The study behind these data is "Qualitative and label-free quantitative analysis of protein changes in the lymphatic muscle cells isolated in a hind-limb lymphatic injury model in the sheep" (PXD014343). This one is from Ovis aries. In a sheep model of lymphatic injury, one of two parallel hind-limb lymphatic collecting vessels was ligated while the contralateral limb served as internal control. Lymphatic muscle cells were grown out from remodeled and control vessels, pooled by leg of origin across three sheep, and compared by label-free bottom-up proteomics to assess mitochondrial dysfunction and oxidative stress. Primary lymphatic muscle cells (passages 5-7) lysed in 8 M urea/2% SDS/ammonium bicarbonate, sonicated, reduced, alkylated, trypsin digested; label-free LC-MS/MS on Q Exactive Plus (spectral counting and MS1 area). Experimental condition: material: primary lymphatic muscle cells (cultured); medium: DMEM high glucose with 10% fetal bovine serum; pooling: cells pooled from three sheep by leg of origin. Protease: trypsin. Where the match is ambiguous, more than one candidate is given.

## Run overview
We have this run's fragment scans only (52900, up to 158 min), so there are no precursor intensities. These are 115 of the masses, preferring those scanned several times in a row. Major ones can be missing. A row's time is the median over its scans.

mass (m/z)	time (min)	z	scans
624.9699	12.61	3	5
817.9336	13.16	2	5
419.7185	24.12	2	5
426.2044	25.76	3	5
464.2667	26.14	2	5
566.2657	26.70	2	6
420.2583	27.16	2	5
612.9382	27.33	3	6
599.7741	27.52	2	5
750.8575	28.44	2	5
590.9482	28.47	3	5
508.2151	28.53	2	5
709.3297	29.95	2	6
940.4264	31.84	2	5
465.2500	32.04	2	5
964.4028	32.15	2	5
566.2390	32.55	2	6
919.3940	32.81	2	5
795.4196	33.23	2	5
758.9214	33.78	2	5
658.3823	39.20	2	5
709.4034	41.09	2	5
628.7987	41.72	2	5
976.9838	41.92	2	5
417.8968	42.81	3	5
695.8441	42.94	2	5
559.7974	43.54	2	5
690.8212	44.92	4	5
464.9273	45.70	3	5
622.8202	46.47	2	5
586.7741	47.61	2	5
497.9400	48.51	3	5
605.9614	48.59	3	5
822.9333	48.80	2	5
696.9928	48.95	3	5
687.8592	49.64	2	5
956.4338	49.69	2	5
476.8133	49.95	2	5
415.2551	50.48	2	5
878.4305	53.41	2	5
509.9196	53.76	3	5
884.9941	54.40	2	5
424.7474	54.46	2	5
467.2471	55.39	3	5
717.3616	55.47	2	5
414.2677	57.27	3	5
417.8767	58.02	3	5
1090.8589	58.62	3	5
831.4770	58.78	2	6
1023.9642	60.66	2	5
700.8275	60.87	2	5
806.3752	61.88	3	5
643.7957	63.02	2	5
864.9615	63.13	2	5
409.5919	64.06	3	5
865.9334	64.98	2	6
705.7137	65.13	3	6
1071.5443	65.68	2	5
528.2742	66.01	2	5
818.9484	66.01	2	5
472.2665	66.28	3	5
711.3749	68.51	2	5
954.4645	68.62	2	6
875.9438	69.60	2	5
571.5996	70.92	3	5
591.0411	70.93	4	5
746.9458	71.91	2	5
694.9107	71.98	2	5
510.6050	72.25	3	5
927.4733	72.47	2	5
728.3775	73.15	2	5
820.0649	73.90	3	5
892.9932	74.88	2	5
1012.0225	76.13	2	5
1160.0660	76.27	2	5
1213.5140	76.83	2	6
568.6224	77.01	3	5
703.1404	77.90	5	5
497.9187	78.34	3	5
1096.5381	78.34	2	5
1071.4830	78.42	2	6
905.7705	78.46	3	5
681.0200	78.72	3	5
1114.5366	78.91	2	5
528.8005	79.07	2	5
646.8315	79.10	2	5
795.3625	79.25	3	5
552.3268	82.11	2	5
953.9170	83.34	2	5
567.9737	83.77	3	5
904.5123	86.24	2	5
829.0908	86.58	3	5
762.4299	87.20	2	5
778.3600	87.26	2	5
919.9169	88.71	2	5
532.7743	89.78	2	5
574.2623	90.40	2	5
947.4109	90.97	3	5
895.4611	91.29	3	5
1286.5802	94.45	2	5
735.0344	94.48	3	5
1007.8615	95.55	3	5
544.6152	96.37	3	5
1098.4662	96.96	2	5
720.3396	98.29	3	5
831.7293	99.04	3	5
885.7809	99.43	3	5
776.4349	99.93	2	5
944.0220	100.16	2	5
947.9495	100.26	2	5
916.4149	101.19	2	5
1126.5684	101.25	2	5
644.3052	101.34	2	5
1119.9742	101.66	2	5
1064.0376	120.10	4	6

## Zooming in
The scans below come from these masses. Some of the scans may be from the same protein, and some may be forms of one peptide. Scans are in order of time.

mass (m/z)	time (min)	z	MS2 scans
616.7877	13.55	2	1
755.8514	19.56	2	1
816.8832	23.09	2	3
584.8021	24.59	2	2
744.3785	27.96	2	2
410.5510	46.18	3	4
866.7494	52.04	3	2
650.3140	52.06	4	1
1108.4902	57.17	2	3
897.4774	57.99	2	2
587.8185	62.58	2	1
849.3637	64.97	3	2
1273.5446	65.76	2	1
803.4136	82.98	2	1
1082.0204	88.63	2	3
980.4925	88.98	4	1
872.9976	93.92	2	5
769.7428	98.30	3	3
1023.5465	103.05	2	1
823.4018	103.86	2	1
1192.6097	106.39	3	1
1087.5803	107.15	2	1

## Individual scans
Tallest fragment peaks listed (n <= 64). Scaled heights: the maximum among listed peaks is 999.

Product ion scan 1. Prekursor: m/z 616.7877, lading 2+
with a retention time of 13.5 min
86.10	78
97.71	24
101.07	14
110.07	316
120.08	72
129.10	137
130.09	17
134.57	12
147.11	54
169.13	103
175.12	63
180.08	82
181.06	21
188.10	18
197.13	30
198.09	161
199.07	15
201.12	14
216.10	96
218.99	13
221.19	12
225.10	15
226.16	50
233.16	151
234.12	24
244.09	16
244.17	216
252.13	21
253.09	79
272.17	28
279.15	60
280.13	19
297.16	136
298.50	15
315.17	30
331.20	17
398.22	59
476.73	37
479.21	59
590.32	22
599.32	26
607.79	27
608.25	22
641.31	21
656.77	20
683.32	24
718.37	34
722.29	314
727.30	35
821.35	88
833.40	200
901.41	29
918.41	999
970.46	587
Peptide candidates:
* QSVPVNESC[+57.0215]GR - 0.99
Explained peaks:
86.10	78 (n/a)
97.71	24 (n/a)
101.07	14 (a_1)
110.07	316 (n/a)
120.08	72 (n/a)
129.10	137 (n/a)
130.09	17 (n/a)
134.57	12 (n/a)
147.11	54 (n/a)
169.13	103 (int(VP-CO))
175.12	63 (y_1)
180.08	82 (n/a)
181.06	21 (n/a)
188.10	18 (a_2)
197.13	30 (int(VP))
198.09	161 (b_2-H2O)
199.07	15 (b_2-NH3)
201.12	14 (n/a)
216.10	96 (b_2)
218.99	13 (n/a)
221.19	12 (n/a)
225.10	15 (n/a)
226.16	50 (n/a)
233.16	151 (n/a)
234.12	24 (n/a)
244.09	16 (int(NE))
244.17	216 (n/a)
252.13	21 (n/a)
253.09	79 (n/a)
272.17	28 (n/a)
279.15	60 (n/a)
280.13	19 (n/a)
297.16	136 (b_3-H2O)
298.50	15 (n/a)
315.17	30 (b_3)
331.20	17 (n/a)
398.22	59 (n/a)
476.73	37 (n/a)
479.21	59 (n/a)
590.32	22 (n/a)
599.32	26 (n/a)
607.79	27 (n/a)
608.25	22 (y_5)
641.31	21 (n/a)
656.77	20 (n/a)
683.32	24 (n/a)
718.37	34 (n/a)
722.29	314 (y_6)
727.30	35 (n/a)
821.35	88 (y_7)
833.40	200 (n/a)
901.41	29 (n/a)
918.41	999 (y_8)
970.46	587 (n/a)

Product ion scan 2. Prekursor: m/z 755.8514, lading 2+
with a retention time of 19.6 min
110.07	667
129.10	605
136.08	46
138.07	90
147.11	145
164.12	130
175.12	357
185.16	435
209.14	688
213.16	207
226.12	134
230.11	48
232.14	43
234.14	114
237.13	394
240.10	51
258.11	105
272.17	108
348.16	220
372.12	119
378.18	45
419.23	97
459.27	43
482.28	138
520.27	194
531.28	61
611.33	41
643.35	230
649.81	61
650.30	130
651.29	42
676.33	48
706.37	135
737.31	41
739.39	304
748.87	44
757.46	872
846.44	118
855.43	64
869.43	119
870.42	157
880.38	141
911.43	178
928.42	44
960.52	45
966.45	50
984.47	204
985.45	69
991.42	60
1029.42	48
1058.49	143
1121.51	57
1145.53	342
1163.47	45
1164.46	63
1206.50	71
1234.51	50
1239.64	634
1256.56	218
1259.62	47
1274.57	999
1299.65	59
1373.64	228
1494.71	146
Peptide candidates:
* HVESFGDQEHVAR - 0.90
Explained peaks:
110.07	667 (imm. H)
129.10	605 (n/a)
136.08	46 (n/a)
138.07	90 (n/a)
147.11	145 (n/a)
164.12	130 (n/a)
175.12	357 (y_1)
185.16	435 (n/a)
209.14	688 (a_2)
213.16	207 (n/a)
226.12	134 (n/a)
230.11	48 (int(QE-CO))
232.14	43 (n/a)
234.14	114 (n/a)
237.13	394 (b_2)
240.10	51 (int(QE-H2O))
258.11	105 (int(QE))
272.17	108 (n/a)
348.16	220 (b_3-H2O)
372.12	119 (n/a)
378.18	45 (n/a)
419.23	97 (n/a)
459.27	43 (n/a)
482.28	138 (y_4)
520.27	194 (n/a)
531.28	61 (n/a)
611.33	41 (y_5)
643.35	230 (n/a)
649.81	61 (n/a)
650.30	130 (n/a)
651.29	42 (n/a)
676.33	48 (n/a)
706.37	135 (n/a)
737.31	41 (n/a)
739.39	304 (y_6)
748.87	44 (n/a)
757.46	872 (n/a)
846.44	118 (n/a)
855.43	64 (n/a)
869.43	119 (n/a)
870.42	157 (n/a)
880.38	141 (n/a)
911.43	178 (y_8)
928.42	44 (n/a)
960.52	45 (n/a)
966.45	50 (n/a)
984.47	204 (n/a)
985.45	69 (n/a)
991.42	60 (n/a)
1029.42	48 (b_9)
1058.49	143 (y_9)
1121.51	57 (n/a)
1145.53	342 (y_10)
1163.47	45 (n/a)
1164.46	63 (n/a)
1206.50	71 (n/a)
1234.51	50 (n/a)
1239.64	634 (n/a)
1256.56	218 (y_11-H2O)
1259.62	47 (n/a)
1274.57	999 (y_11)
1299.65	59 (n/a)
1373.64	228 (y_12)
1494.71	146 (n/a)
Probably co-isolated: IVADKDYSVTANSK (2+), giving y_1 147.11, b_2 213.16, y_2 234.14, y_4 419.23, y_5 520.27, y_7 706.37, y_8 869.43, y_9 984.47

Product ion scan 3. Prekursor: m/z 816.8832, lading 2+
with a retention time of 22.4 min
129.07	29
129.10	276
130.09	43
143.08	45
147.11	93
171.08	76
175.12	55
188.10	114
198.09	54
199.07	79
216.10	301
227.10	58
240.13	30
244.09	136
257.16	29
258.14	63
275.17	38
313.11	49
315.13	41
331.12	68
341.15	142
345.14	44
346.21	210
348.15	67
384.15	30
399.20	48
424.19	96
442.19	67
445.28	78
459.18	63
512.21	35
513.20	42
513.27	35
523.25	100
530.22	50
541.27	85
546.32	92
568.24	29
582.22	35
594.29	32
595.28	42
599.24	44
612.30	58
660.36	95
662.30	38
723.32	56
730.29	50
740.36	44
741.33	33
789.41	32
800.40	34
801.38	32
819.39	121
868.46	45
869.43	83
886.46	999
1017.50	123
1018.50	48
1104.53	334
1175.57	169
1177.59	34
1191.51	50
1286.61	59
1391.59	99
Peptide candidates:
* LKAEGLDEDGEEEAK - 0.90
Explained peaks:
129.07	29 (n/a)
129.10	276 (y_1-H2O)
130.09	43 (y_1-NH3)
143.08	45 (n/a)
147.11	93 (y_1)
171.08	76 (n/a)
175.12	55 (n/a)
188.10	114 (n/a)
198.09	54 (n/a)
199.07	79 (n/a)
216.10	301 (n/a)
227.10	58 (n/a)
240.13	30 (n/a)
244.09	136 (n/a)
257.16	29 (n/a)
258.14	63 (n/a)
275.17	38 (n/a)
313.11	49 (n/a)
315.13	41 (n/a)
331.12	68 (n/a)
341.15	142 (n/a)
345.14	44 (n/a)
346.21	210 (n/a)
348.15	67 (n/a)
384.15	30 (n/a)
399.20	48 (n/a)
424.19	96 (n/a)
442.19	67 (n/a)
445.28	78 (n/a)
459.18	63 (n/a)
512.21	35 (n/a)
513.20	42 (n/a)
513.27	35 (n/a)
523.25	100 (n/a)
530.22	50 (n/a)
541.27	85 (n/a)
546.32	92 (n/a)
568.24	29 (n/a)
582.22	35 (n/a)
594.29	32 (n/a)
595.28	42 (n/a)
599.24	44 (n/a)
612.30	58 (n/a)
660.36	95 (n/a)
662.30	38 (y_6)
723.32	56 (n/a)
730.29	50 (n/a)
740.36	44 (n/a)
741.33	33 (n/a)
789.41	32 (n/a)
800.40	34 (n/a)
801.38	32 (n/a)
819.39	121 (n/a)
868.46	45 (n/a)
869.43	83 (n/a)
886.46	999 (n/a)
1017.50	123 (n/a)
1018.50	48 (n/a)
1104.53	334 (n/a)
1175.57	169 (n/a)
1177.59	34 (n/a)
1191.51	50 (y_11)
1286.61	59 (n/a)
1391.59	99 (y_13)
Probably co-isolated: NTDQASMPENTVAQK (2+), giving b_2 216.10, y_2 275.17, b_3 331.12, y_3 346.21, y_4 445.28, b_5 530.22, y_5 546.32, y_6 660.36, y_7 789.41, y_8 886.46, y_9 1017.50, y_10 1104.53, y_11 1175.57

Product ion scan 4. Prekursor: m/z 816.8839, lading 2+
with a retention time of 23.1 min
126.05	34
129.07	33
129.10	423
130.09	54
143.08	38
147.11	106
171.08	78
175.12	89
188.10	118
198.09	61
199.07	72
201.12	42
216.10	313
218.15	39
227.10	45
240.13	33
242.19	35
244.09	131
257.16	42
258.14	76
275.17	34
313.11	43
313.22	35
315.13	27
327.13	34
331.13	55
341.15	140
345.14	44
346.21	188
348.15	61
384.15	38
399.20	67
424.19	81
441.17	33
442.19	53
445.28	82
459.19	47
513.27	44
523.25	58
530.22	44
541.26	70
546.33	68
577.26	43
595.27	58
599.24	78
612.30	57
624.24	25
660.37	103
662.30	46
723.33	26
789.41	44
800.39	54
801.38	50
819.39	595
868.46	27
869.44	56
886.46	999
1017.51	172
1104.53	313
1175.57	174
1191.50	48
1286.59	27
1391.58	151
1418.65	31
Same precursor as scan 3. The peaks in common include that scan's y_1, y_6, y_11 and y_13.
Peptide candidates:
* LKAEGLDEDGEEEAK - 0.90
Explained peaks:
126.05	34 (n/a)
129.07	33 (n/a)
129.10	423 (y_1-H2O)
130.09	54 (y_1-NH3)
143.08	38 (n/a)
147.11	106 (y_1)
171.08	78 (n/a)
175.12	89 (n/a)
188.10	118 (n/a)
198.09	61 (n/a)
199.07	72 (n/a)
201.12	42 (y_2-NH3)
216.10	313 (n/a)
218.15	39 (y_2)
227.10	45 (n/a)
240.13	33 (n/a)
242.19	35 (b_2)
244.09	131 (n/a)
257.16	42 (n/a)
258.14	76 (n/a)
275.17	34 (n/a)
313.11	43 (n/a)
313.22	35 (b_3)
315.13	27 (n/a)
327.13	34 (n/a)
331.13	55 (n/a)
341.15	140 (n/a)
345.14	44 (n/a)
346.21	188 (n/a)
348.15	61 (n/a)
384.15	38 (n/a)
399.20	67 (n/a)
424.19	81 (n/a)
441.17	33 (n/a)
442.19	53 (n/a)
445.28	82 (n/a)
459.19	47 (n/a)
513.27	44 (n/a)
523.25	58 (n/a)
530.22	44 (n/a)
541.26	70 (n/a)
546.33	68 (n/a)
577.26	43 (n/a)
595.27	58 (n/a)
599.24	78 (n/a)
612.30	57 (n/a)
624.24	25 (n/a)
660.37	103 (n/a)
662.30	46 (y_6)
723.33	26 (n/a)
789.41	44 (n/a)
800.39	54 (n/a)
801.38	50 (n/a)
819.39	595 (n/a)
868.46	27 (n/a)
869.44	56 (n/a)
886.46	999 (n/a)
1017.51	172 (n/a)
1104.53	313 (n/a)
1175.57	174 (n/a)
1191.50	48 (y_11)
1286.59	27 (n/a)
1391.58	151 (y_13)
1418.65	31 (n/a)

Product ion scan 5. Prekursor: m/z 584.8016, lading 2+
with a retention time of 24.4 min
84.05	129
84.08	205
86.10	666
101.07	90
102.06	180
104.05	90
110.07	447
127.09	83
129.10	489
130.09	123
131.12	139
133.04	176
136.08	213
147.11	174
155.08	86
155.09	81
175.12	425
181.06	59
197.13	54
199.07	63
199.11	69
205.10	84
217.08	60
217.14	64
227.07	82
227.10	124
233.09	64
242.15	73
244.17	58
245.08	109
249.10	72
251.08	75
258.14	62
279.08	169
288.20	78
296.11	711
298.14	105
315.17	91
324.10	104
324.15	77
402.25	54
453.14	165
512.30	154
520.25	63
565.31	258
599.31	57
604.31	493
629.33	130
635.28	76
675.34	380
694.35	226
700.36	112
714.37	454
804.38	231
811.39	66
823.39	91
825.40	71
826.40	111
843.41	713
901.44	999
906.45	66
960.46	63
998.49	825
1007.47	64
Peptide candidates:
* LGPPEAPSSTGR - 0.99
Explained peaks:
84.05	129 (imm. E-H2O)
84.08	205 (n/a)
86.10	666 (imm. L/I)
101.07	90 (n/a)
102.06	180 (imm. E)
104.05	90 (n/a)
110.07	447 (n/a)
127.09	83 (n/a)
129.10	489 (n/a)
130.09	123 (n/a)
131.12	139 (n/a)
133.04	176 (n/a)
136.08	213 (n/a)
147.11	174 (n/a)
155.08	86 (n/a)
155.09	81 (n/a)
175.12	425 (y_1)
181.06	59 (n/a)
197.13	54 (n/a)
199.07	63 (n/a)
199.11	69 (n/a)
205.10	84 (n/a)
217.08	60 (n/a)
217.14	64 (n/a)
227.07	82 (n/a)
227.10	124 (n/a)
233.09	64 (n/a)
242.15	73 (n/a)
244.17	58 (n/a)
245.08	109 (n/a)
249.10	72 (n/a)
251.08	75 (n/a)
258.14	62 (n/a)
279.08	169 (n/a)
288.20	78 (n/a)
296.11	711 (n/a)
298.14	105 (int(PEA))
315.17	91 (n/a)
324.10	104 (n/a)
324.15	77 (int(PPE))
402.25	54 (n/a)
453.14	165 (n/a)
512.30	154 (n/a)
520.25	63 (n/a)
565.31	258 (n/a)
599.31	57 (n/a)
604.31	493 (y_6)
629.33	130 (n/a)
635.28	76 (n/a)
675.34	380 (y_7)
694.35	226 (n/a)
700.36	112 (n/a)
714.37	454 (n/a)
804.38	231 (y_8)
811.39	66 (n/a)
823.39	91 (n/a)
825.40	71 (n/a)
826.40	111 (n/a)
843.41	713 (n/a)
901.44	999 (y_9)
906.45	66 (n/a)
960.46	63 (n/a)
998.49	825 (y_10)
1007.47	64 (n/a)
Probably co-isolated: C[+57.0215]YEMASHLR (2+), giving y_2 288.20, b_2 324.10, b_3 453.14, y_4 512.30, y_6 714.37, y_7 843.41

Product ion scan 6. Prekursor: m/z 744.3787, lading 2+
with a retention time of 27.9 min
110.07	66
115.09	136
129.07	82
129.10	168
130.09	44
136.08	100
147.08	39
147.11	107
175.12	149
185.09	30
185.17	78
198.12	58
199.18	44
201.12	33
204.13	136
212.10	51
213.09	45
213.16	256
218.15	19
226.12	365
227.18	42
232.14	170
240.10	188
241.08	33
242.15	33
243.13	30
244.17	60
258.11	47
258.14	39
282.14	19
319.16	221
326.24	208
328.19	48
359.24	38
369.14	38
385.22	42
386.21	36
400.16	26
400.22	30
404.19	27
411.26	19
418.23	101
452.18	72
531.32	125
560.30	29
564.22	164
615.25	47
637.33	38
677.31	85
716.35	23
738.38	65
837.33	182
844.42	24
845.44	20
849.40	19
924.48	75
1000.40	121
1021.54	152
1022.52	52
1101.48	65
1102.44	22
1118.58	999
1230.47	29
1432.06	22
Peptide candidates:
* GSPQPPSVTYAQQK - 0.90
Explained peaks:
110.07	66 (n/a)
115.09	136 (n/a)
129.07	82 (n/a)
129.10	168 (y_1-H2O)
130.09	44 (y_1-NH3)
136.08	100 (imm. Y)
147.08	39 (n/a)
147.11	107 (y_1)
175.12	149 (n/a)
185.09	30 (n/a)
185.17	78 (n/a)
198.12	58 (n/a)
199.18	44 (n/a)
201.12	33 (n/a)
204.13	136 (n/a)
212.10	51 (n/a)
213.09	45 (n/a)
213.16	256 (n/a)
218.15	19 (n/a)
226.12	365 (n/a)
227.18	42 (n/a)
232.14	170 (n/a)
240.10	188 (n/a)
241.08	33 (n/a)
242.15	33 (n/a)
243.13	30 (n/a)
244.17	60 (n/a)
258.11	47 (n/a)
258.14	39 (y_2-NH3)
282.14	19 (int(PPS))
319.16	221 (n/a)
326.24	208 (n/a)
328.19	48 (n/a)
359.24	38 (n/a)
369.14	38 (n/a)
385.22	42 (n/a)
386.21	36 (y_3-NH3)
400.16	26 (n/a)
400.22	30 (n/a)
404.19	27 (n/a)
411.26	19 (n/a)
418.23	101 (n/a)
452.18	72 (n/a)
531.32	125 (n/a)
560.30	29 (n/a)
564.22	164 (n/a)
615.25	47 (n/a)
637.33	38 (y_5)
677.31	85 (n/a)
716.35	23 (n/a)
738.38	65 (y_6)
837.33	182 (n/a)
844.42	24 (n/a)
845.44	20 (n/a)
849.40	19 (n/a)
924.48	75 (y_8)
1000.40	121 (n/a)
1021.54	152 (y_9)
1022.52	52 (n/a)
1101.48	65 (n/a)
1102.44	22 (n/a)
1118.58	999 (y_10)
1230.47	29 (n/a)
1432.06	22 (n/a)

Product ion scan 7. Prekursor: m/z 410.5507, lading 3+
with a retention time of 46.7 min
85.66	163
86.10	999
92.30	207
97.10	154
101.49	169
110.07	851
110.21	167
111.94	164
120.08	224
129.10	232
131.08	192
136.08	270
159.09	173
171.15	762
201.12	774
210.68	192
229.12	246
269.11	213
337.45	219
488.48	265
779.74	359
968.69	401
Peptide candidates:
* KEELPEDKNK - 0.35
Explained peaks:
85.66	163 (n/a)
86.10	999 (imm. L/I)
92.30	207 (n/a)
97.10	154 (n/a)
101.49	169 (n/a)
110.07	851 (n/a)
110.21	167 (n/a)
111.94	164 (n/a)
120.08	224 (n/a)
129.10	232 (y_1-H2O)
131.08	192 (y_2^2)
136.08	270 (n/a)
159.09	173 (n/a)
171.15	762 (n/a)
201.12	774 (n/a)
210.68	192 (n/a)
229.12	246 (n/a)
269.11	213 (n/a)
337.45	219 (n/a)
488.48	265 (n/a)
779.74	359 (n/a)
968.69	401 (n/a)

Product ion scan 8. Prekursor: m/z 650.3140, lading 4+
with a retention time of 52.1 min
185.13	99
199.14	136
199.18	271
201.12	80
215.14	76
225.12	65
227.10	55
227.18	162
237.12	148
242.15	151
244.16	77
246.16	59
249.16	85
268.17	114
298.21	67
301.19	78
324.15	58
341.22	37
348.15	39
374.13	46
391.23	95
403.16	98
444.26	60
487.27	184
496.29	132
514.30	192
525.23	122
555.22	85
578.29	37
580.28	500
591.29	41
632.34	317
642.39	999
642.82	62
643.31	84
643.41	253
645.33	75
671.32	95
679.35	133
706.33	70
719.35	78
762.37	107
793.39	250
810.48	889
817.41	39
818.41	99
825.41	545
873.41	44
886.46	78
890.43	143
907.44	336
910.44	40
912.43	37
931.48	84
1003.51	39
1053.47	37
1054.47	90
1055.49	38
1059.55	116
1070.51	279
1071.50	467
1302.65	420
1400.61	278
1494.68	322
Peptide candidates:
* VVSSNFIDHGPDDESLEDPRLEK - 0.60
Explained peaks:
185.13	99 (n/a)
199.14	136 (b_2)
199.18	271 (n/a)
201.12	80 (n/a)
215.14	76 (n/a)
225.12	65 (n/a)
227.10	55 (n/a)
227.18	162 (n/a)
237.12	148 (n/a)
242.15	151 (n/a)
244.16	77 (n/a)
246.16	59 (n/a)
249.16	85 (n/a)
268.17	114 (b_3-H2O)
298.21	67 (n/a)
301.19	78 (n/a)
324.15	58 (n/a)
341.22	37 (n/a)
348.15	39 (n/a)
374.13	46 (n/a)
391.23	95 (n/a)
403.16	98 (n/a)
444.26	60 (n/a)
487.27	184 (n/a)
496.29	132 (n/a)
514.30	192 (n/a)
525.23	122 (n/a)
555.22	85 (n/a)
578.29	37 (n/a)
580.28	500 (n/a)
591.29	41 (n/a)
632.34	317 (n/a)
642.39	999 (y_5)
642.82	62 (n/a)
643.31	84 (n/a)
643.41	253 (n/a)
645.33	75 (n/a)
671.32	95 (n/a)
679.35	133 (n/a)
706.33	70 (n/a)
719.35	78 (n/a)
762.37	107 (n/a)
793.39	250 (n/a)
810.48	889 (n/a)
817.41	39 (n/a)
818.41	99 (n/a)
825.41	545 (n/a)
873.41	44 (n/a)
886.46	78 (y_7)
890.43	143 (n/a)
907.44	336 (n/a)
910.44	40 (n/a)
912.43	37 (n/a)
931.48	84 (n/a)
1003.51	39 (n/a)
1053.47	37 (n/a)
1054.47	90 (n/a)
1055.49	38 (n/a)
1059.55	116 (n/a)
1070.51	279 (n/a)
1071.50	467 (n/a)
1302.65	420 (n/a)
1400.61	278 (n/a)
1494.68	322 (b_14-H2O)

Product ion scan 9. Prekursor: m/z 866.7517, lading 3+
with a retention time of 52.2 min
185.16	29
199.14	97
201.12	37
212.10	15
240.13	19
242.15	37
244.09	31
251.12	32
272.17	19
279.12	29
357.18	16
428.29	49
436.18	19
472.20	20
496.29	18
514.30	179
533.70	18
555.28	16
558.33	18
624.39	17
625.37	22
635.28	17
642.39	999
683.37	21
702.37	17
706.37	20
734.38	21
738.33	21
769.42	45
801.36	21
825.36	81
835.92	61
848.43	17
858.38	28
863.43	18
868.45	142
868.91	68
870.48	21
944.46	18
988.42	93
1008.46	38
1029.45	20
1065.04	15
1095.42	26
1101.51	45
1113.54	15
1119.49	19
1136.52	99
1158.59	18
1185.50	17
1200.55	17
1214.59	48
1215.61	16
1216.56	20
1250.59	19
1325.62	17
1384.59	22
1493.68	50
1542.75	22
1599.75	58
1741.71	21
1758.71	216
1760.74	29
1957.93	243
Peptide candidates:
* VVSSNFIDHGPDDESLEDPRLEK - 0.90
Explained peaks:
185.16	29 (n/a)
199.14	97 (b_2)
201.12	37 (int(SL))
212.10	15 (n/a)
240.13	19 (n/a)
242.15	37 (n/a)
244.09	31 (n/a)
251.12	32 (n/a)
272.17	19 (n/a)
279.12	29 (n/a)
357.18	16 (n/a)
428.29	49 (n/a)
436.18	19 (int(SSNF))
472.20	20 (n/a)
496.29	18 (int(PRLE))
514.30	179 (n/a)
533.70	18 (n/a)
555.28	16 (n/a)
558.33	18 (n/a)
624.39	17 (y_5-H2O)
625.37	22 (y_5-NH3)
635.28	17 (n/a)
642.39	999 (y_5)
683.37	21 (n/a)
702.37	17 (n/a)
706.37	20 (n/a)
734.38	21 (n/a)
738.33	21 (n/a)
769.42	45 (n/a)
801.36	21 (n/a)
825.36	81 (n/a)
835.92	61 (n/a)
848.43	17 (n/a)
858.38	28 (n/a)
863.43	18 (n/a)
868.45	142 (y_7-H2O)
868.91	68 (y_15^2)
870.48	21 (n/a)
944.46	18 (n/a)
988.42	93 (n/a)
1008.46	38 (n/a)
1029.45	20 (n/a)
1065.04	15 (n/a)
1095.42	26 (n/a)
1101.51	45 (n/a)
1113.54	15 (y_19^2)
1119.49	19 (n/a)
1136.52	99 (b_11-NH3)
1158.59	18 (n/a)
1185.50	17 (n/a)
1200.55	17 (y_21^2)
1214.59	48 (n/a)
1215.61	16 (y_10)
1216.56	20 (n/a)
1250.59	19 (b_12-H2O)
1325.62	17 (n/a)
1384.59	22 (n/a)
1493.68	50 (n/a)
1542.75	22 (y_13)
1599.75	58 (y_14)
1741.71	21 (n/a)
1758.71	216 (n/a)
1760.74	29 (n/a)
1957.93	243 (n/a)
Probably co-isolated: ASLNGADIYSGC[+57.0215]C[+57.0215]TLK (2+), giving y_6 738.33, y_7 825.36, y_8 988.42, y_9 1101.51

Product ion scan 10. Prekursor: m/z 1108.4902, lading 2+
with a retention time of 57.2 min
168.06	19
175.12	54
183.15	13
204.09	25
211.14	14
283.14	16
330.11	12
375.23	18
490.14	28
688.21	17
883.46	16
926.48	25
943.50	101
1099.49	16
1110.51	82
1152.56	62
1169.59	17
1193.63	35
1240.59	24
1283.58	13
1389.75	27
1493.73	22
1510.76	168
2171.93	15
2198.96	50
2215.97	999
Peptide candidates:
* C[+39.9949]SVC[+57.0215]SEPIMPEPGREETVR - 0.40
Explained peaks:
168.06	19 (n/a)
175.12	54 (y_1)
183.15	13 (n/a)
204.09	25 (n/a)
211.14	14 (n/a)
283.14	16 (n/a)
330.11	12 (b_3)
375.23	18 (y_3)
490.14	28 (b_4)
688.21	17 (b_6-H2O)
883.46	16 (n/a)
926.48	25 (n/a)
943.50	101 (y_8)
1099.49	16 (p-H2O^2)
1110.51	82 (n/a)
1152.56	62 (y_10-NH3)
1169.59	17 (y_10)
1193.63	35 (n/a)
1240.59	24 (n/a)
1283.58	13 (n/a)
1389.75	27 (n/a)
1493.73	22 (y_13-NH3)
1510.76	168 (y_13)
2171.93	15 (n/a)
2198.96	50 (n/a)
2215.97	999 (p)

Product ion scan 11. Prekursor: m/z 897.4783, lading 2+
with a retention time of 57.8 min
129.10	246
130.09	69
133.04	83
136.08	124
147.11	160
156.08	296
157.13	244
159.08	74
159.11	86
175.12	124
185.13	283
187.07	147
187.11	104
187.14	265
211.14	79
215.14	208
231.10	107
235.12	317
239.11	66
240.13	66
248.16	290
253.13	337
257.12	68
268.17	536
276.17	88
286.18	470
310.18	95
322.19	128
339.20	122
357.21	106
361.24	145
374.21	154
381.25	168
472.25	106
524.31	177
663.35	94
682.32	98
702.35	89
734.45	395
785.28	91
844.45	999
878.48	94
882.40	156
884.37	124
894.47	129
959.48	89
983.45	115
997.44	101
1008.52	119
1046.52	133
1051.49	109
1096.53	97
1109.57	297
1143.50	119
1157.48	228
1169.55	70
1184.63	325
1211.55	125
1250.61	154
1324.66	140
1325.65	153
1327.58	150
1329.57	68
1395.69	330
Peptide candidates:
* AITIASQTNC[+57.0215]PLYITK - 0.99
Explained peaks:
129.10	246 (y_1-H2O)
130.09	69 (y_1-NH3)
133.04	83 (imm. C(cam))
136.08	124 (imm. Y)
147.11	160 (y_1)
156.08	296 (n/a)
157.13	244 (a_2)
159.08	74 (n/a)
159.11	86 (n/a)
175.12	124 (n/a)
185.13	283 (b_2)
187.07	147 (n/a)
187.11	104 (n/a)
187.14	265 (n/a)
211.14	79 (n/a)
215.14	208 (n/a)
231.10	107 (n/a)
235.12	317 (n/a)
239.11	66 (n/a)
240.13	66 (n/a)
248.16	290 (y_2)
253.13	337 (n/a)
257.12	68 (n/a)
268.17	536 (b_3-H2O)
276.17	88 (n/a)
286.18	470 (b_3)
310.18	95 (n/a)
322.19	128 (n/a)
339.20	122 (n/a)
357.21	106 (n/a)
361.24	145 (y_3)
374.21	154 (int(PLY))
381.25	168 (b_4-H2O)
472.25	106 (n/a)
524.31	177 (y_4)
663.35	94 (n/a)
682.32	98 (n/a)
702.35	89 (n/a)
734.45	395 (y_6)
785.28	91 (n/a)
844.45	999 (n/a)
878.48	94 (n/a)
882.40	156 (n/a)
884.37	124 (n/a)
894.47	129 (y_7)
959.48	89 (n/a)
983.45	115 (n/a)
997.44	101 (n/a)
1008.52	119 (y_8)
1046.52	133 (n/a)
1051.49	109 (n/a)
1096.53	97 (n/a)
1109.57	297 (y_9)
1143.50	119 (n/a)
1157.48	228 (n/a)
1169.55	70 (n/a)
1184.63	325 (n/a)
1211.55	125 (n/a)
1250.61	154 (n/a)
1324.66	140 (y_11)
1325.65	153 (n/a)
1327.58	150 (n/a)
1329.57	68 (n/a)
1395.69	330 (y_12)

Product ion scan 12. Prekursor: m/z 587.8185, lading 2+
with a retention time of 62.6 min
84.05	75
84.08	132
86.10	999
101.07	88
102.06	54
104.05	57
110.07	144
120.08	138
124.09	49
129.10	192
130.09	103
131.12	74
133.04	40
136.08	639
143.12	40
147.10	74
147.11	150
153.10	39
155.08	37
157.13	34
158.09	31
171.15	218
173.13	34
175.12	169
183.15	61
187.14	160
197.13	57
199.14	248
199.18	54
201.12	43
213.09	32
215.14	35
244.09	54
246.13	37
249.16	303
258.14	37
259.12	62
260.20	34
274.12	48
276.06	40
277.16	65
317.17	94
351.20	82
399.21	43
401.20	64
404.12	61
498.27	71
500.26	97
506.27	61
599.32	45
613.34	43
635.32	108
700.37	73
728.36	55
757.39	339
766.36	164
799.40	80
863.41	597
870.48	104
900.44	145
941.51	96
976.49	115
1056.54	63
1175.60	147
Peptide candidates:
* VVLPMEMTVR - 0.99
Explained peaks:
84.05	75 (imm. E-H2O)
84.08	132 (n/a)
86.10	999 (imm. L/I)
101.07	88 (n/a)
102.06	54 (imm. E)
104.05	57 (imm. M)
110.07	144 (n/a)
120.08	138 (n/a)
124.09	49 (n/a)
129.10	192 (n/a)
130.09	103 (n/a)
131.12	74 (n/a)
133.04	40 (n/a)
136.08	639 (n/a)
143.12	40 (n/a)
147.10	74 (n/a)
147.11	150 (n/a)
153.10	39 (n/a)
155.08	37 (n/a)
157.13	34 (n/a)
158.09	31 (y_1-NH3)
171.15	218 (a_2)
173.13	34 (n/a)
175.12	169 (y_1)
183.15	61 (n/a)
187.14	160 (n/a)
197.13	57 (n/a)
199.14	248 (b_2)
199.18	54 (n/a)
201.12	43 (n/a)
213.09	32 (n/a)
215.14	35 (n/a)
244.09	54 (n/a)
246.13	37 (n/a)
249.16	303 (n/a)
258.14	37 (n/a)
259.12	62 (n/a)
260.20	34 (n/a)
274.12	48 (n/a)
276.06	40 (n/a)
277.16	65 (n/a)
317.17	94 (n/a)
351.20	82 (n/a)
399.21	43 (n/a)
401.20	64 (n/a)
404.12	61 (n/a)
498.27	71 (n/a)
500.26	97 (n/a)
506.27	61 (y_4)
599.32	45 (n/a)
613.34	43 (n/a)
635.32	108 (y_5)
700.37	73 (n/a)
728.36	55 (n/a)
757.39	339 (n/a)
766.36	164 (y_6)
799.40	80 (n/a)
863.41	597 (y_7)
870.48	104 (n/a)
900.44	145 (n/a)
941.51	96 (n/a)
976.49	115 (y_8)
1056.54	63 (n/a)
1175.60	147 (n/a)
Probably co-isolated: IC[+57.0215]DQWDALGSLTHSR (3+), giving b_2 274.12, y_3 399.21, y_5 613.34, y_7 757.39, y_8 870.48, y_9 941.51, y_10 1056.54

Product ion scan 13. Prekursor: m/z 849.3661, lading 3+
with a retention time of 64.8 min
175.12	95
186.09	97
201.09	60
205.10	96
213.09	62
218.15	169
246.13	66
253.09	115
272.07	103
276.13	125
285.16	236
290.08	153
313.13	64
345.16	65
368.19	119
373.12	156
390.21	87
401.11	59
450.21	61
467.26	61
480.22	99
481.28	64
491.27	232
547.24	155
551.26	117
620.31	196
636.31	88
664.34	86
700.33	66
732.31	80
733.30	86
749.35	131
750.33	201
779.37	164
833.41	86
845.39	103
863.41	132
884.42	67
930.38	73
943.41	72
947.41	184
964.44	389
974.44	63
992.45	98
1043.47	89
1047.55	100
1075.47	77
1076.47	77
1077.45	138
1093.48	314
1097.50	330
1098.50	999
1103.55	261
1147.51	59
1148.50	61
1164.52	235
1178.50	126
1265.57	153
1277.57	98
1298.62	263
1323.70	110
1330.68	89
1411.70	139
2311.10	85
Peptide candidates:
* WSGFSGGAIEC[+57.0215]ETAENTEEC[+57.0215]IAK - 0.99
Explained peaks:
175.12	95 (n/a)
186.09	97 (int(GGA))
201.09	60 (n/a)
205.10	96 (n/a)
213.09	62 (n/a)
218.15	169 (y_2)
246.13	66 (a_2)
253.09	115 (n/a)
272.07	103 (n/a)
276.13	125 (n/a)
285.16	236 (n/a)
290.08	153 (n/a)
313.13	64 (b_3-H2O)
345.16	65 (int(C[+57.0215]IA))
368.19	119 (n/a)
373.12	156 (n/a)
390.21	87 (n/a)
401.11	59 (n/a)
450.21	61 (n/a)
467.26	61 (n/a)
480.22	99 (n/a)
481.28	64 (n/a)
491.27	232 (y_4)
547.24	155 (n/a)
551.26	117 (n/a)
620.31	196 (y_5)
636.31	88 (n/a)
664.34	86 (n/a)
700.33	66 (n/a)
732.31	80 (b_8-H2O)
733.30	86 (n/a)
749.35	131 (y_6)
750.33	201 (b_8)
779.37	164 (n/a)
833.41	86 (n/a)
845.39	103 (b_9-H2O)
863.41	132 (b_9)
884.42	67 (n/a)
930.38	73 (n/a)
943.41	72 (n/a)
947.41	184 (y_8-NH3)
964.44	389 (y_8)
974.44	63 (b_10-H2O)
992.45	98 (b_10)
1043.47	89 (n/a)
1047.55	100 (n/a)
1075.47	77 (y_9-H2O)
1076.47	77 (y_9-NH3)
1077.45	138 (n/a)
1093.48	314 (y_9)
1097.50	330 (n/a)
1098.50	999 (n/a)
1103.55	261 (n/a)
1147.51	59 (n/a)
1148.50	61 (n/a)
1164.52	235 (y_10)
1178.50	126 (n/a)
1265.57	153 (y_11)
1277.57	98 (n/a)
1298.62	263 (n/a)
1323.70	110 (n/a)
1330.68	89 (n/a)
1411.70	139 (n/a)
2311.10	85 (n/a)

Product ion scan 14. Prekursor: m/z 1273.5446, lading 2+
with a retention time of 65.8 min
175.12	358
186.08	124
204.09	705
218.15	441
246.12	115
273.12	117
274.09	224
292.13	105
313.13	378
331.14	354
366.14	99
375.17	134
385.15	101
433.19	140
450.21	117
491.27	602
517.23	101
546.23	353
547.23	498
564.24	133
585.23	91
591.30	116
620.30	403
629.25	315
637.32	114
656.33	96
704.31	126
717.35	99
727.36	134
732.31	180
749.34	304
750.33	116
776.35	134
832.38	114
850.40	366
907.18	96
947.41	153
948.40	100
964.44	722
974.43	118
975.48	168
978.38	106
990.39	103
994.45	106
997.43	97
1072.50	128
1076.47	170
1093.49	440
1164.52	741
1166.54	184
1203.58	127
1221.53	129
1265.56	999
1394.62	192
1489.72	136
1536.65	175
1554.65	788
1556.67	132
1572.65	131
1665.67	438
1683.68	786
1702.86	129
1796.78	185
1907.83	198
The same neutral mass as scan 13, in a different charge state. The peaks in common include scan 13's y_2, y_4, y_5, y_6, y_8, y_9, y_10 and y_11.
Peptide candidates:
* WSGFSGGAIEC[+57.0215]ETAENTEEC[+57.0215]IAK - 0.99
Explained peaks:
175.12	358 (n/a)
186.08	124 (n/a)
204.09	705 (n/a)
218.15	441 (y_2)
246.12	115 (a_2)
273.12	117 (int(SGGA))
274.09	224 (n/a)
292.13	105 (int(SGF))
313.13	378 (b_3-H2O)
331.14	354 (b_3)
366.14	99 (n/a)
375.17	134 (n/a)
385.15	101 (n/a)
433.19	140 (n/a)
450.21	117 (n/a)
491.27	602 (y_4)
517.23	101 (n/a)
546.23	353 (n/a)
547.23	498 (b_5-H2O)
564.24	133 (n/a)
585.23	91 (n/a)
591.30	116 (n/a)
620.30	403 (y_5)
629.25	315 (n/a)
637.32	114 (n/a)
656.33	96 (n/a)
704.31	126 (n/a)
717.35	99 (n/a)
727.36	134 (n/a)
732.31	180 (b_8-H2O)
749.34	304 (y_6)
750.33	116 (b_8)
776.35	134 (n/a)
832.38	114 (y_7-H2O)
850.40	366 (y_7)
907.18	96 (n/a)
947.41	153 (y_8-NH3)
948.40	100 (n/a)
964.44	722 (y_8)
974.43	118 (b_10-H2O)
975.48	168 (n/a)
978.38	106 (n/a)
990.39	103 (n/a)
994.45	106 (n/a)
997.43	97 (n/a)
1072.50	128 (n/a)
1076.47	170 (y_9-NH3)
1093.49	440 (y_9)
1164.52	741 (y_10)
1166.54	184 (n/a)
1203.58	127 (n/a)
1221.53	129 (n/a)
1265.56	999 (y_11)
1394.62	192 (y_12)
1489.72	136 (n/a)
1536.65	175 (y_13-H2O)
1554.65	788 (y_13)
1556.67	132 (n/a)
1572.65	131 (n/a)
1665.67	438 (y_14-H2O)
1683.68	786 (y_14)
1702.86	129 (n/a)
1796.78	185 (y_15)
1907.83	198 (y_17-NH3)

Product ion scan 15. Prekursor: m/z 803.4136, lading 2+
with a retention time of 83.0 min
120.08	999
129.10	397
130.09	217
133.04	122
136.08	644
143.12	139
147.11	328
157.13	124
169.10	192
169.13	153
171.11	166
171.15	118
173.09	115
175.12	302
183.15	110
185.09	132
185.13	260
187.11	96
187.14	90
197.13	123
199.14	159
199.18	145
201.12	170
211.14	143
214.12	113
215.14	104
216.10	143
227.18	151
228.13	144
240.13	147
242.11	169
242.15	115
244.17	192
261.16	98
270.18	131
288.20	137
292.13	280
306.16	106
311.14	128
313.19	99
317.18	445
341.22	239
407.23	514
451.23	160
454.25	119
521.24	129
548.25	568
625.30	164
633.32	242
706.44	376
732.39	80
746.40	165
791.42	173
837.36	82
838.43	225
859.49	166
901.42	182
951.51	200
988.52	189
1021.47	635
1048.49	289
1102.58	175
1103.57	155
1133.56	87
Peptide candidates:
* VAFWNELLSQEAAK - 0.99
Explained peaks:
120.08	999 (imm. F)
129.10	397 (y_1-H2O)
130.09	217 (y_1-NH3)
133.04	122 (n/a)
136.08	644 (n/a)
143.12	139 (a_2)
147.11	328 (y_1)
157.13	124 (n/a)
169.10	192 (n/a)
169.13	153 (n/a)
171.11	166 (b_2)
171.15	118 (n/a)
173.09	115 (n/a)
175.12	302 (n/a)
183.15	110 (n/a)
185.09	132 (n/a)
185.13	260 (n/a)
187.11	96 (n/a)
187.14	90 (n/a)
197.13	123 (n/a)
199.14	159 (n/a)
199.18	145 (n/a)
201.12	170 (y_2-NH3)
211.14	143 (n/a)
214.12	113 (n/a)
215.14	104 (n/a)
216.10	143 (n/a)
227.18	151 (n/a)
228.13	144 (n/a)
240.13	147 (n/a)
242.11	169 (n/a)
242.15	115 (n/a)
244.17	192 (n/a)
261.16	98 (n/a)
270.18	131 (n/a)
288.20	137 (n/a)
292.13	280 (n/a)
306.16	106 (n/a)
311.14	128 (n/a)
313.19	99 (n/a)
317.18	445 (n/a)
341.22	239 (n/a)
407.23	514 (n/a)
451.23	160 (n/a)
454.25	119 (n/a)
521.24	129 (n/a)
548.25	568 (n/a)
625.30	164 (n/a)
633.32	242 (y_6)
706.44	376 (n/a)
732.39	80 (n/a)
746.40	165 (y_7)
791.42	173 (n/a)
837.36	82 (n/a)
838.43	225 (n/a)
859.49	166 (y_8)
901.42	182 (n/a)
951.51	200 (n/a)
988.52	189 (y_9)
1021.47	635 (n/a)
1048.49	289 (n/a)
1102.58	175 (y_10)
1103.57	155 (n/a)
1133.56	87 (n/a)

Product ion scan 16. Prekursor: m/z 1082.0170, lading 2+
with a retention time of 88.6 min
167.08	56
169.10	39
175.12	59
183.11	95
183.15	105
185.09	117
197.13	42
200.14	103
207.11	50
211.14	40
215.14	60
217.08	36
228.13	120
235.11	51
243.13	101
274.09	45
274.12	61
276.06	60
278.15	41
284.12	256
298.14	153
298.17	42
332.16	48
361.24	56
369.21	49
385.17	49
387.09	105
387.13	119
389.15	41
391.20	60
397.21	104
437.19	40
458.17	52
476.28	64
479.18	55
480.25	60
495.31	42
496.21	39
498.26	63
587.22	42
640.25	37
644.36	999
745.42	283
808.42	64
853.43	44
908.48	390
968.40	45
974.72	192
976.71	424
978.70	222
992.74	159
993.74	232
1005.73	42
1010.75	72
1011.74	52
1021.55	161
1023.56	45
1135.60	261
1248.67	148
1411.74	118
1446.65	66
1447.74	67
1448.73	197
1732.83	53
Peptide candidates:
* FSEDC[+57.0215]LYLNIYTPADLTK - 0.99
Explained peaks:
167.08	56 (n/a)
169.10	39 (n/a)
175.12	59 (n/a)
183.11	95 (n/a)
183.15	105 (n/a)
185.09	117 (n/a)
197.13	42 (n/a)
200.14	103 (n/a)
207.11	50 (a_2)
211.14	40 (n/a)
215.14	60 (n/a)
217.08	36 (n/a)
228.13	120 (n/a)
235.11	51 (b_2)
243.13	101 (n/a)
274.09	45 (n/a)
274.12	61 (n/a)
276.06	60 (n/a)
278.15	41 (n/a)
284.12	256 (int(PAD))
298.14	153 (n/a)
298.17	42 (n/a)
332.16	48 (n/a)
361.24	56 (y_3)
369.21	49 (n/a)
385.17	49 (int(TPAD))
387.09	105 (n/a)
387.13	119 (n/a)
389.15	41 (int(DC[+57.0215]L))
391.20	60 (int(YLN))
397.21	104 (int(PADL))
437.19	40 (int(C[+57.0215]LY))
458.17	52 (n/a)
476.28	64 (y_4)
479.18	55 (b_4)
480.25	60 (n/a)
495.31	42 (n/a)
496.21	39 (n/a)
498.26	63 (int(PADLT))
587.22	42 (n/a)
640.25	37 (n/a)
644.36	999 (y_6)
745.42	283 (y_7)
808.42	64 (n/a)
853.43	44 (n/a)
908.48	390 (y_8)
968.40	45 (n/a)
974.72	192 (n/a)
976.71	424 (n/a)
978.70	222 (n/a)
992.74	159 (n/a)
993.74	232 (n/a)
1005.73	42 (n/a)
1010.75	72 (n/a)
1011.74	52 (n/a)
1021.55	161 (y_9)
1023.56	45 (n/a)
1135.60	261 (y_10)
1248.67	148 (y_11)
1411.74	118 (y_12)
1446.65	66 (n/a)
1447.74	67 (n/a)
1448.73	197 (n/a)
1732.83	53 (n/a)

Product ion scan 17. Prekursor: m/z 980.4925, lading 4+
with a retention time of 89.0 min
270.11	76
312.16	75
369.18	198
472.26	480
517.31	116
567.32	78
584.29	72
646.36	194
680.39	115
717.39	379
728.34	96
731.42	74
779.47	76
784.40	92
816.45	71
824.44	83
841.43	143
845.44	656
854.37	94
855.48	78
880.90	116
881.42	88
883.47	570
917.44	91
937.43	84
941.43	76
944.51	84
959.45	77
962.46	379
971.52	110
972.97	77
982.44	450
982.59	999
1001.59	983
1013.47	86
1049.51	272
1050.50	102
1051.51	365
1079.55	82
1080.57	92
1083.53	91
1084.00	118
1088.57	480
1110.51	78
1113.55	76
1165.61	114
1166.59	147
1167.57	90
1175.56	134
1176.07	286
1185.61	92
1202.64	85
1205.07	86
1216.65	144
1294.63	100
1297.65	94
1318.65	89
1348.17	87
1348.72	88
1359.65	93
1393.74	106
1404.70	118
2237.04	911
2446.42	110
Peptide candidates:
* VQEYHALLETLGGTGESHENAIGPVDLSGVQAEALASR - 0.90
Explained peaks:
270.11	76 (n/a)
312.16	75 (int(PVD))
369.18	198 (int(GPVD))
472.26	480 (n/a)
517.31	116 (y_5)
567.32	78 (n/a)
584.29	72 (b_10-NH3^2)
646.36	194 (y_6)
680.39	115 (n/a)
717.39	379 (y_7)
728.34	96 (b_6)
731.42	74 (n/a)
779.47	76 (n/a)
784.40	92 (n/a)
816.45	71 (n/a)
824.44	83 (n/a)
841.43	143 (b_7)
845.44	656 (y_8)
854.37	94 (n/a)
855.48	78 (n/a)
880.90	116 (n/a)
881.42	88 (n/a)
883.47	570 (n/a)
917.44	91 (n/a)
937.43	84 (n/a)
941.43	76 (n/a)
944.51	84 (y_9)
959.45	77 (n/a)
962.46	379 (n/a)
971.52	110 (n/a)
972.97	77 (n/a)
982.44	450 (n/a)
982.59	999 (n/a)
1001.59	983 (n/a)
1013.47	86 (n/a)
1049.51	272 (n/a)
1050.50	102 (n/a)
1051.51	365 (n/a)
1079.55	82 (n/a)
1080.57	92 (n/a)
1083.53	91 (b_9)
1084.00	118 (n/a)
1088.57	480 (y_11)
1110.51	78 (b_21-NH3^2)
1113.55	76 (n/a)
1165.61	114 (n/a)
1166.59	147 (b_10-H2O)
1167.57	90 (b_10-NH3)
1175.56	134 (b_22^2)
1176.07	286 (b_22^2 M+1)
1185.61	92 (n/a)
1202.64	85 (n/a)
1205.07	86 (n/a)
1216.65	144 (n/a)
1294.63	100 (n/a)
1297.65	94 (n/a)
1318.65	89 (n/a)
1348.17	87 (n/a)
1348.72	88 (n/a)
1359.65	93 (b_26^2)
1393.74	106 (n/a)
1404.70	118 (n/a)
2237.04	911 (b_21)
2446.42	110 (n/a)

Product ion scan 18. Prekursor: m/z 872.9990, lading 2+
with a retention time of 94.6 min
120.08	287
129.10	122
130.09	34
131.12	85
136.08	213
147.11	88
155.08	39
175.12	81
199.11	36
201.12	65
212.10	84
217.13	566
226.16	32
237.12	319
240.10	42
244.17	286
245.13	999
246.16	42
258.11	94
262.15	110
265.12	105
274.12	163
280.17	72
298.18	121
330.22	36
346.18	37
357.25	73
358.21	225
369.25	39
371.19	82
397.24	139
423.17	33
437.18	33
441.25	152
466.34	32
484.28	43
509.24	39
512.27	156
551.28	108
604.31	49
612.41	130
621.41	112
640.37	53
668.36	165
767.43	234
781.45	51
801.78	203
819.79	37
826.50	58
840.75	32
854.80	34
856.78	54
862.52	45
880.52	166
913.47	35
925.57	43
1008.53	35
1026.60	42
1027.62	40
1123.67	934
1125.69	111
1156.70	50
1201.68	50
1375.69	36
Peptide candidates:
* TYPFLPTVVDGVVLPK - 0.99
Explained peaks:
120.08	287 (imm. F)
129.10	122 (y_1-H2O)
130.09	34 (y_1-NH3)
131.12	85 (n/a)
136.08	213 (imm. Y)
147.11	88 (y_1)
155.08	39 (n/a)
175.12	81 (n/a)
199.11	36 (n/a)
201.12	65 (n/a)
212.10	84 (n/a)
217.13	566 (n/a)
226.16	32 (y_2-H2O)
237.12	319 (a_2)
240.10	42 (n/a)
244.17	286 (y_2)
245.13	999 (n/a)
246.16	42 (n/a)
258.11	94 (n/a)
262.15	110 (n/a)
265.12	105 (b_2)
274.12	163 (n/a)
280.17	72 (int(PTV-H2O))
298.18	121 (int(PTV))
330.22	36 (n/a)
346.18	37 (n/a)
357.25	73 (y_3)
358.21	225 (int(PFL))
369.25	39 (int(GVVL))
371.19	82 (int(VVDG))
397.24	139 (int(PTVV))
423.17	33 (n/a)
437.18	33 (n/a)
441.25	152 (n/a)
466.34	32 (n/a)
484.28	43 (n/a)
509.24	39 (b_4)
512.27	156 (int(PTVVD))
551.28	108 (n/a)
604.31	49 (b_5-H2O)
612.41	130 (y_6)
621.41	112 (n/a)
640.37	53 (n/a)
668.36	165 (n/a)
767.43	234 (n/a)
781.45	51 (n/a)
801.78	203 (n/a)
819.79	37 (n/a)
826.50	58 (y_8)
840.75	32 (n/a)
854.80	34 (n/a)
856.78	54 (n/a)
862.52	45 (n/a)
880.52	166 (n/a)
913.47	35 (n/a)
925.57	43 (y_9)
1008.53	35 (n/a)
1026.60	42 (n/a)
1027.62	40 (n/a)
1123.67	934 (y_11)
1125.69	111 (n/a)
1156.70	50 (n/a)
1201.68	50 (n/a)
1375.69	36 (n/a)

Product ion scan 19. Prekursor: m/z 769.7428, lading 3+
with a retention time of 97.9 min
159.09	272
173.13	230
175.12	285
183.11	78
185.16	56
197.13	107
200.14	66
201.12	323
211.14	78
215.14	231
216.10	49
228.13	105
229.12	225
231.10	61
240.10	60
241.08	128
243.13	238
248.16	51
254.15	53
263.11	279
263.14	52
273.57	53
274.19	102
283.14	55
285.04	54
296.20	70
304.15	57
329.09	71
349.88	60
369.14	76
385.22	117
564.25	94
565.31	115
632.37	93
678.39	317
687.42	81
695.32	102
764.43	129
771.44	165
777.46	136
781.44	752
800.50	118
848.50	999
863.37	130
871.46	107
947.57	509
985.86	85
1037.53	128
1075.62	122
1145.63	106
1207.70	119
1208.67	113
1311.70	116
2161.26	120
Peptide candidates: unassigned
Seems to contain ions of: QGQYSPMAIEEQVAVIYAGVR (3+), giving y_1 175.12, y_2 274.19, y_5 565.31, y_6 678.39, y_7 777.46, y_8 848.50, b_8 863.37, y_9 947.57, y_10 1075.62

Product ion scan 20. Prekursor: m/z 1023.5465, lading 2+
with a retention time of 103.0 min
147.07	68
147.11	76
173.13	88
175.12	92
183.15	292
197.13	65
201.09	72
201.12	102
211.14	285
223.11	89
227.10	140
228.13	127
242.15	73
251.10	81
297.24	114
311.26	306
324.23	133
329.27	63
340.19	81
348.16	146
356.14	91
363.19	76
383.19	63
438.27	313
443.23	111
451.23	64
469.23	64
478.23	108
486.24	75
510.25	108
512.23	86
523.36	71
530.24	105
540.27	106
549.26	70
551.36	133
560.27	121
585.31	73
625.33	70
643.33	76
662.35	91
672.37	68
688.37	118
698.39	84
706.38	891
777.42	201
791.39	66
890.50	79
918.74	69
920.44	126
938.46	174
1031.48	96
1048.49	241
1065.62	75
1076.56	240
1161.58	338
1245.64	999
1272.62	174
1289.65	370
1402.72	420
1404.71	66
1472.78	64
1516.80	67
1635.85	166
Peptide candidates:
* SYPILNIPEELAPVFTDK - 0.99
Explained peaks:
147.07	68 (n/a)
147.11	76 (y_1)
173.13	88 (n/a)
175.12	92 (n/a)
183.15	292 (n/a)
197.13	65 (n/a)
201.09	72 (n/a)
201.12	102 (n/a)
211.14	285 (n/a)
223.11	89 (a_2)
227.10	140 (n/a)
228.13	127 (n/a)
242.15	73 (n/a)
251.10	81 (b_2)
297.24	114 (n/a)
311.26	306 (n/a)
324.23	133 (int(PIL))
329.27	63 (n/a)
340.19	81 (int(IPE))
348.16	146 (b_3)
356.14	91 (int(PEE))
363.19	76 (y_3)
383.19	63 (n/a)
438.27	313 (int(PILN))
443.23	111 (b_4-H2O)
451.23	64 (n/a)
469.23	64 (n/a)
478.23	108 (n/a)
486.24	75 (n/a)
510.25	108 (y_4)
512.23	86 (n/a)
523.36	71 (n/a)
530.24	105 (n/a)
540.27	106 (int(PEELA))
549.26	70 (n/a)
551.36	133 (int(PILNI))
560.27	121 (int(PVFTD))
585.31	73 (n/a)
625.33	70 (n/a)
643.33	76 (n/a)
662.35	91 (n/a)
672.37	68 (n/a)
688.37	118 (b_6)
698.39	84 (n/a)
706.38	891 (y_6)
777.42	201 (y_7)
791.39	66 (n/a)
890.50	79 (y_8)
918.74	69 (n/a)
920.44	126 (n/a)
938.46	174 (n/a)
1031.48	96 (n/a)
1048.49	241 (n/a)
1065.62	75 (n/a)
1076.56	240 (n/a)
1161.58	338 (n/a)
1245.64	999 (y_11)
1272.62	174 (n/a)
1289.65	370 (n/a)
1402.72	420 (n/a)
1404.71	66 (n/a)
1472.78	64 (y_13)
1516.80	67 (n/a)
1635.85	166 (n/a)

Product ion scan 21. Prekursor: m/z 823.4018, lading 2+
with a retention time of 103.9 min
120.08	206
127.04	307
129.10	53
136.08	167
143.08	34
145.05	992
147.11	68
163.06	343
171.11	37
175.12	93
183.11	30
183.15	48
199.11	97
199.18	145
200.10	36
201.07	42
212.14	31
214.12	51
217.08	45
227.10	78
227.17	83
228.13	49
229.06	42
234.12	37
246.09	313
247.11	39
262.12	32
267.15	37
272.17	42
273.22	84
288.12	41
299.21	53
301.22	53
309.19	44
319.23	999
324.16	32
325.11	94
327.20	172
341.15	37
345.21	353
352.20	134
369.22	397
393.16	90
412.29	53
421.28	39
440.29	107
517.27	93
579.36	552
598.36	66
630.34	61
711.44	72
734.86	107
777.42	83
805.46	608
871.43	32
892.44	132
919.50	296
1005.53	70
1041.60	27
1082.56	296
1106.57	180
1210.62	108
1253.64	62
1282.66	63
Peptide candidates:
* MNFFTLDFLGDPTK - 0.99
Explained peaks:
120.08	206 (imm. F)
127.04	307 (n/a)
129.10	53 (y_1-H2O)
136.08	167 (n/a)
143.08	34 (n/a)
145.05	992 (n/a)
147.11	68 (y_1)
163.06	343 (n/a)
171.11	37 (n/a)
175.12	93 (n/a)
183.11	30 (n/a)
183.15	48 (n/a)
199.11	97 (n/a)
199.18	145 (n/a)
200.10	36 (n/a)
201.07	42 (n/a)
212.14	31 (n/a)
214.12	51 (n/a)
217.08	45 (n/a)
227.10	78 (n/a)
227.17	83 (n/a)
228.13	49 (n/a)
229.06	42 (b_2-NH3)
234.12	37 (n/a)
246.09	313 (b_2)
247.11	39 (n/a)
262.12	32 (n/a)
267.15	37 (n/a)
272.17	42 (n/a)
273.22	84 (n/a)
288.12	41 (n/a)
299.21	53 (n/a)
301.22	53 (n/a)
309.19	44 (n/a)
319.23	999 (n/a)
324.16	32 (n/a)
325.11	94 (n/a)
327.20	172 (y_3-H2O)
341.15	37 (n/a)
345.21	353 (y_3)
352.20	134 (n/a)
369.22	397 (n/a)
393.16	90 (b_3)
412.29	53 (n/a)
421.28	39 (n/a)
440.29	107 (n/a)
517.27	93 (y_5)
579.36	552 (n/a)
598.36	66 (n/a)
630.34	61 (y_6)
711.44	72 (n/a)
734.86	107 (n/a)
777.42	83 (y_7)
805.46	608 (n/a)
871.43	32 (n/a)
892.44	132 (y_8)
919.50	296 (n/a)
1005.53	70 (y_9)
1041.60	27 (n/a)
1082.56	296 (n/a)
1106.57	180 (y_10)
1210.62	108 (n/a)
1253.64	62 (y_11)
1282.66	63 (n/a)

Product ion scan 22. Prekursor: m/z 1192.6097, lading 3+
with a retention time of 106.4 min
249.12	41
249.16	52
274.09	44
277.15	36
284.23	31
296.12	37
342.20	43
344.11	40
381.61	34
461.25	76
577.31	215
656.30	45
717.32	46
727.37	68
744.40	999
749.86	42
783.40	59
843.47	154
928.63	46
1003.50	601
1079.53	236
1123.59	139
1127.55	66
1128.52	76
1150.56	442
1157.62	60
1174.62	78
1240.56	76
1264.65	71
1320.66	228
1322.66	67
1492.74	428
Peptide candidates:
* YLGGTQDPAQKEDLLLDLIGDGLFC[+57.0215]VPSVNTAR - 0.90
Explained peaks:
249.12	41 (n/a)
249.16	52 (a_2)
274.09	44 (n/a)
277.15	36 (b_2)
284.23	31 (n/a)
296.12	37 (n/a)
342.20	43 (int(DLL))
344.11	40 (n/a)
381.61	34 (n/a)
461.25	76 (y_4)
577.31	215 (n/a)
656.30	45 (n/a)
717.32	46 (b_7-H2O)
727.37	68 (y_7-NH3)
744.40	999 (y_7)
749.86	42 (b_14-H2O^2)
783.40	59 (n/a)
843.47	154 (y_8)
928.63	46 (n/a)
1003.50	601 (y_9)
1079.53	236 (n/a)
1123.59	139 (n/a)
1127.55	66 (n/a)
1128.52	76 (n/a)
1150.56	442 (y_10)
1157.62	60 (n/a)
1174.62	78 (n/a)
1240.56	76 (n/a)
1264.65	71 (y_23-NH3^2)
1320.66	228 (y_12)
1322.66	67 (n/a)
1492.74	428 (y_14)

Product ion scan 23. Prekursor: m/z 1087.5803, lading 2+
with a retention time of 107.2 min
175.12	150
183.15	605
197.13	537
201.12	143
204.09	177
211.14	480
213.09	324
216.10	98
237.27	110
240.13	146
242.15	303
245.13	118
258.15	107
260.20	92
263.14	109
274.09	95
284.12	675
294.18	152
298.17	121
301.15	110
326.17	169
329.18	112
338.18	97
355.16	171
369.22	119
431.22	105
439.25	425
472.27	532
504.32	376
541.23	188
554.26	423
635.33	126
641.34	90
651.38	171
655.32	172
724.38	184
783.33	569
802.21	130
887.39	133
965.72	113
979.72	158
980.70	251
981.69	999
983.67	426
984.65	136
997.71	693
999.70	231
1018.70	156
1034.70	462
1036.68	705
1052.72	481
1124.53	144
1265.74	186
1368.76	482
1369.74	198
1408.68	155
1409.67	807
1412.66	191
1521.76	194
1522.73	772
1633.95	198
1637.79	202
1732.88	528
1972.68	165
Peptide candidates:
* GEPDAAPLSAPAFSLVFPFLK - 0.90
Explained peaks:
175.12	150 (n/a)
183.15	605 (n/a)
197.13	537 (n/a)
201.12	143 (n/a)
204.09	177 (n/a)
211.14	480 (n/a)
213.09	324 (n/a)
216.10	98 (n/a)
237.27	110 (n/a)
240.13	146 (n/a)
242.15	303 (n/a)
245.13	118 (n/a)
258.15	107 (n/a)
260.20	92 (y_2)
263.14	109 (n/a)
274.09	95 (n/a)
284.12	675 (b_3)
294.18	152 (n/a)
298.17	121 (n/a)
301.15	110 (n/a)
326.17	169 (n/a)
329.18	112 (n/a)
338.18	97 (n/a)
355.16	171 (n/a)
369.22	119 (n/a)
431.22	105 (n/a)
439.25	425 (n/a)
472.27	532 (n/a)
504.32	376 (y_4)
541.23	188 (b_6)
554.26	423 (n/a)
635.33	126 (n/a)
641.34	90 (n/a)
651.38	171 (y_5)
655.32	172 (n/a)
724.38	184 (n/a)
783.33	569 (n/a)
802.21	130 (n/a)
887.39	133 (n/a)
965.72	113 (n/a)
979.72	158 (n/a)
980.70	251 (n/a)
981.69	999 (n/a)
983.67	426 (n/a)
984.65	136 (n/a)
997.71	693 (n/a)
999.70	231 (n/a)
1018.70	156 (n/a)
1034.70	462 (n/a)
1036.68	705 (n/a)
1052.72	481 (n/a)
1124.53	144 (n/a)
1265.74	186 (y_11)
1368.76	482 (n/a)
1369.74	198 (n/a)
1408.68	155 (n/a)
1409.67	807 (n/a)
1412.66	191 (n/a)
1521.76	194 (n/a)
1522.73	772 (n/a)
1633.95	198 (y_15)
1637.79	202 (n/a)
1732.88	528 (n/a)
1972.68	165 (n/a)

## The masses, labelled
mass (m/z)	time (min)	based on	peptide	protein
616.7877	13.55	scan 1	QSVPVNESC[+57.0215]GR	ZYX
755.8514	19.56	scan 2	HVESFGDQEHVAR	LRPAP1
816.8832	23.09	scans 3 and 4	LKAEGLDEDGEEEAK	LRPAP1
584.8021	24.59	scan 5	LGPPEAPSSTGR	ZYX
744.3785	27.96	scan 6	GSPQPPSVTYAQQK	ZYX
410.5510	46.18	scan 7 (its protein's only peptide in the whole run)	KEELPEDKNK (only a guess)	General transcription factor 3C polypeptide 1 (A0A835ZJX4), if the peptide is right (rests on one peptide)
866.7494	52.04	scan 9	VVSSNFIDHGPDDESLEDPRLEK	LRPAP1
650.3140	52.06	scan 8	VVSSNFIDHGPDDESLEDPRLEK (uncertain)	LRPAP1, if the peptide is right
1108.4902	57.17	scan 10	C[+39.9949]SVC[+57.0215]SEPIMPEPGREETVR (only a guess)	ZYX, if the peptide is right
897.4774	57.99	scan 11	AITIASQTNC[+57.0215]PLYITK	DPYSL3
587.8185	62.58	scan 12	VVLPMEMTVR	CO2
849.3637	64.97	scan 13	WSGFSGGAIEC[+57.0215]ETAENTEEC[+57.0215]IAK	TF of Bos taurus, a contaminant
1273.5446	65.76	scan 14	WSGFSGGAIEC[+57.0215]ETAENTEEC[+57.0215]IAK	TF of Bos taurus, a contaminant
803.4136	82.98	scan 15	VAFWNELLSQEAAK	Uncharacterized protein (A0AC11CA48)
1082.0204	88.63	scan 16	FSEDC[+57.0215]LYLNIYTPADLTK	Uncharacterized protein (A0AC11CA48)
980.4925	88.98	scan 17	VQEYHALLETLGGTGESHENAIGPVDLSGVQAEALASR	LRPAP1
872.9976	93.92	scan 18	TYPFLPTVVDGVVLPK	Uncharacterized protein (A0AC11CA48)
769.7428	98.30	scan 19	unassigned	-
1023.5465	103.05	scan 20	SYPILNIPEELAPVFTDK	Uncharacterized protein (A0AC11CA48)
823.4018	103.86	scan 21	MNFFTLDFLGDPTK	Uncharacterized protein (A0AC11CA48)
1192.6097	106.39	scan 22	YLGGTQDPAQKEDLLLDLIGDGLFC[+57.0215]VPSVNTAR	Uncharacterized protein (A0AC11CA48)
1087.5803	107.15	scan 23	GEPDAAPLSAPAFSLVFPFLK	GCN1

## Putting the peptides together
- Scans 1, 5 and 6: 3 peptides of Zyxin (ZYX, A0AC11AQT0). These scans cover residues 337-362 and 418-428 of its 612 residues. Scan 10 may belong here too.
- Scans 2, 3, 4, 9 and 17: 4 peptides of Uncharacterized protein (LRPAP1, A0AC11C621). These scans cover residues 103-117, 139-161, 191-228 and 315-327 of its 473 residues. Scan 8 may belong here too.
- Scans 15, 16, 18, 20, 21 and 22: 6 peptides of Uncharacterized protein (LOC114117878, A0AC11CA48). These scans cover residues 112-129, 300-329, 383-433 and 542-555 of its 565 residues.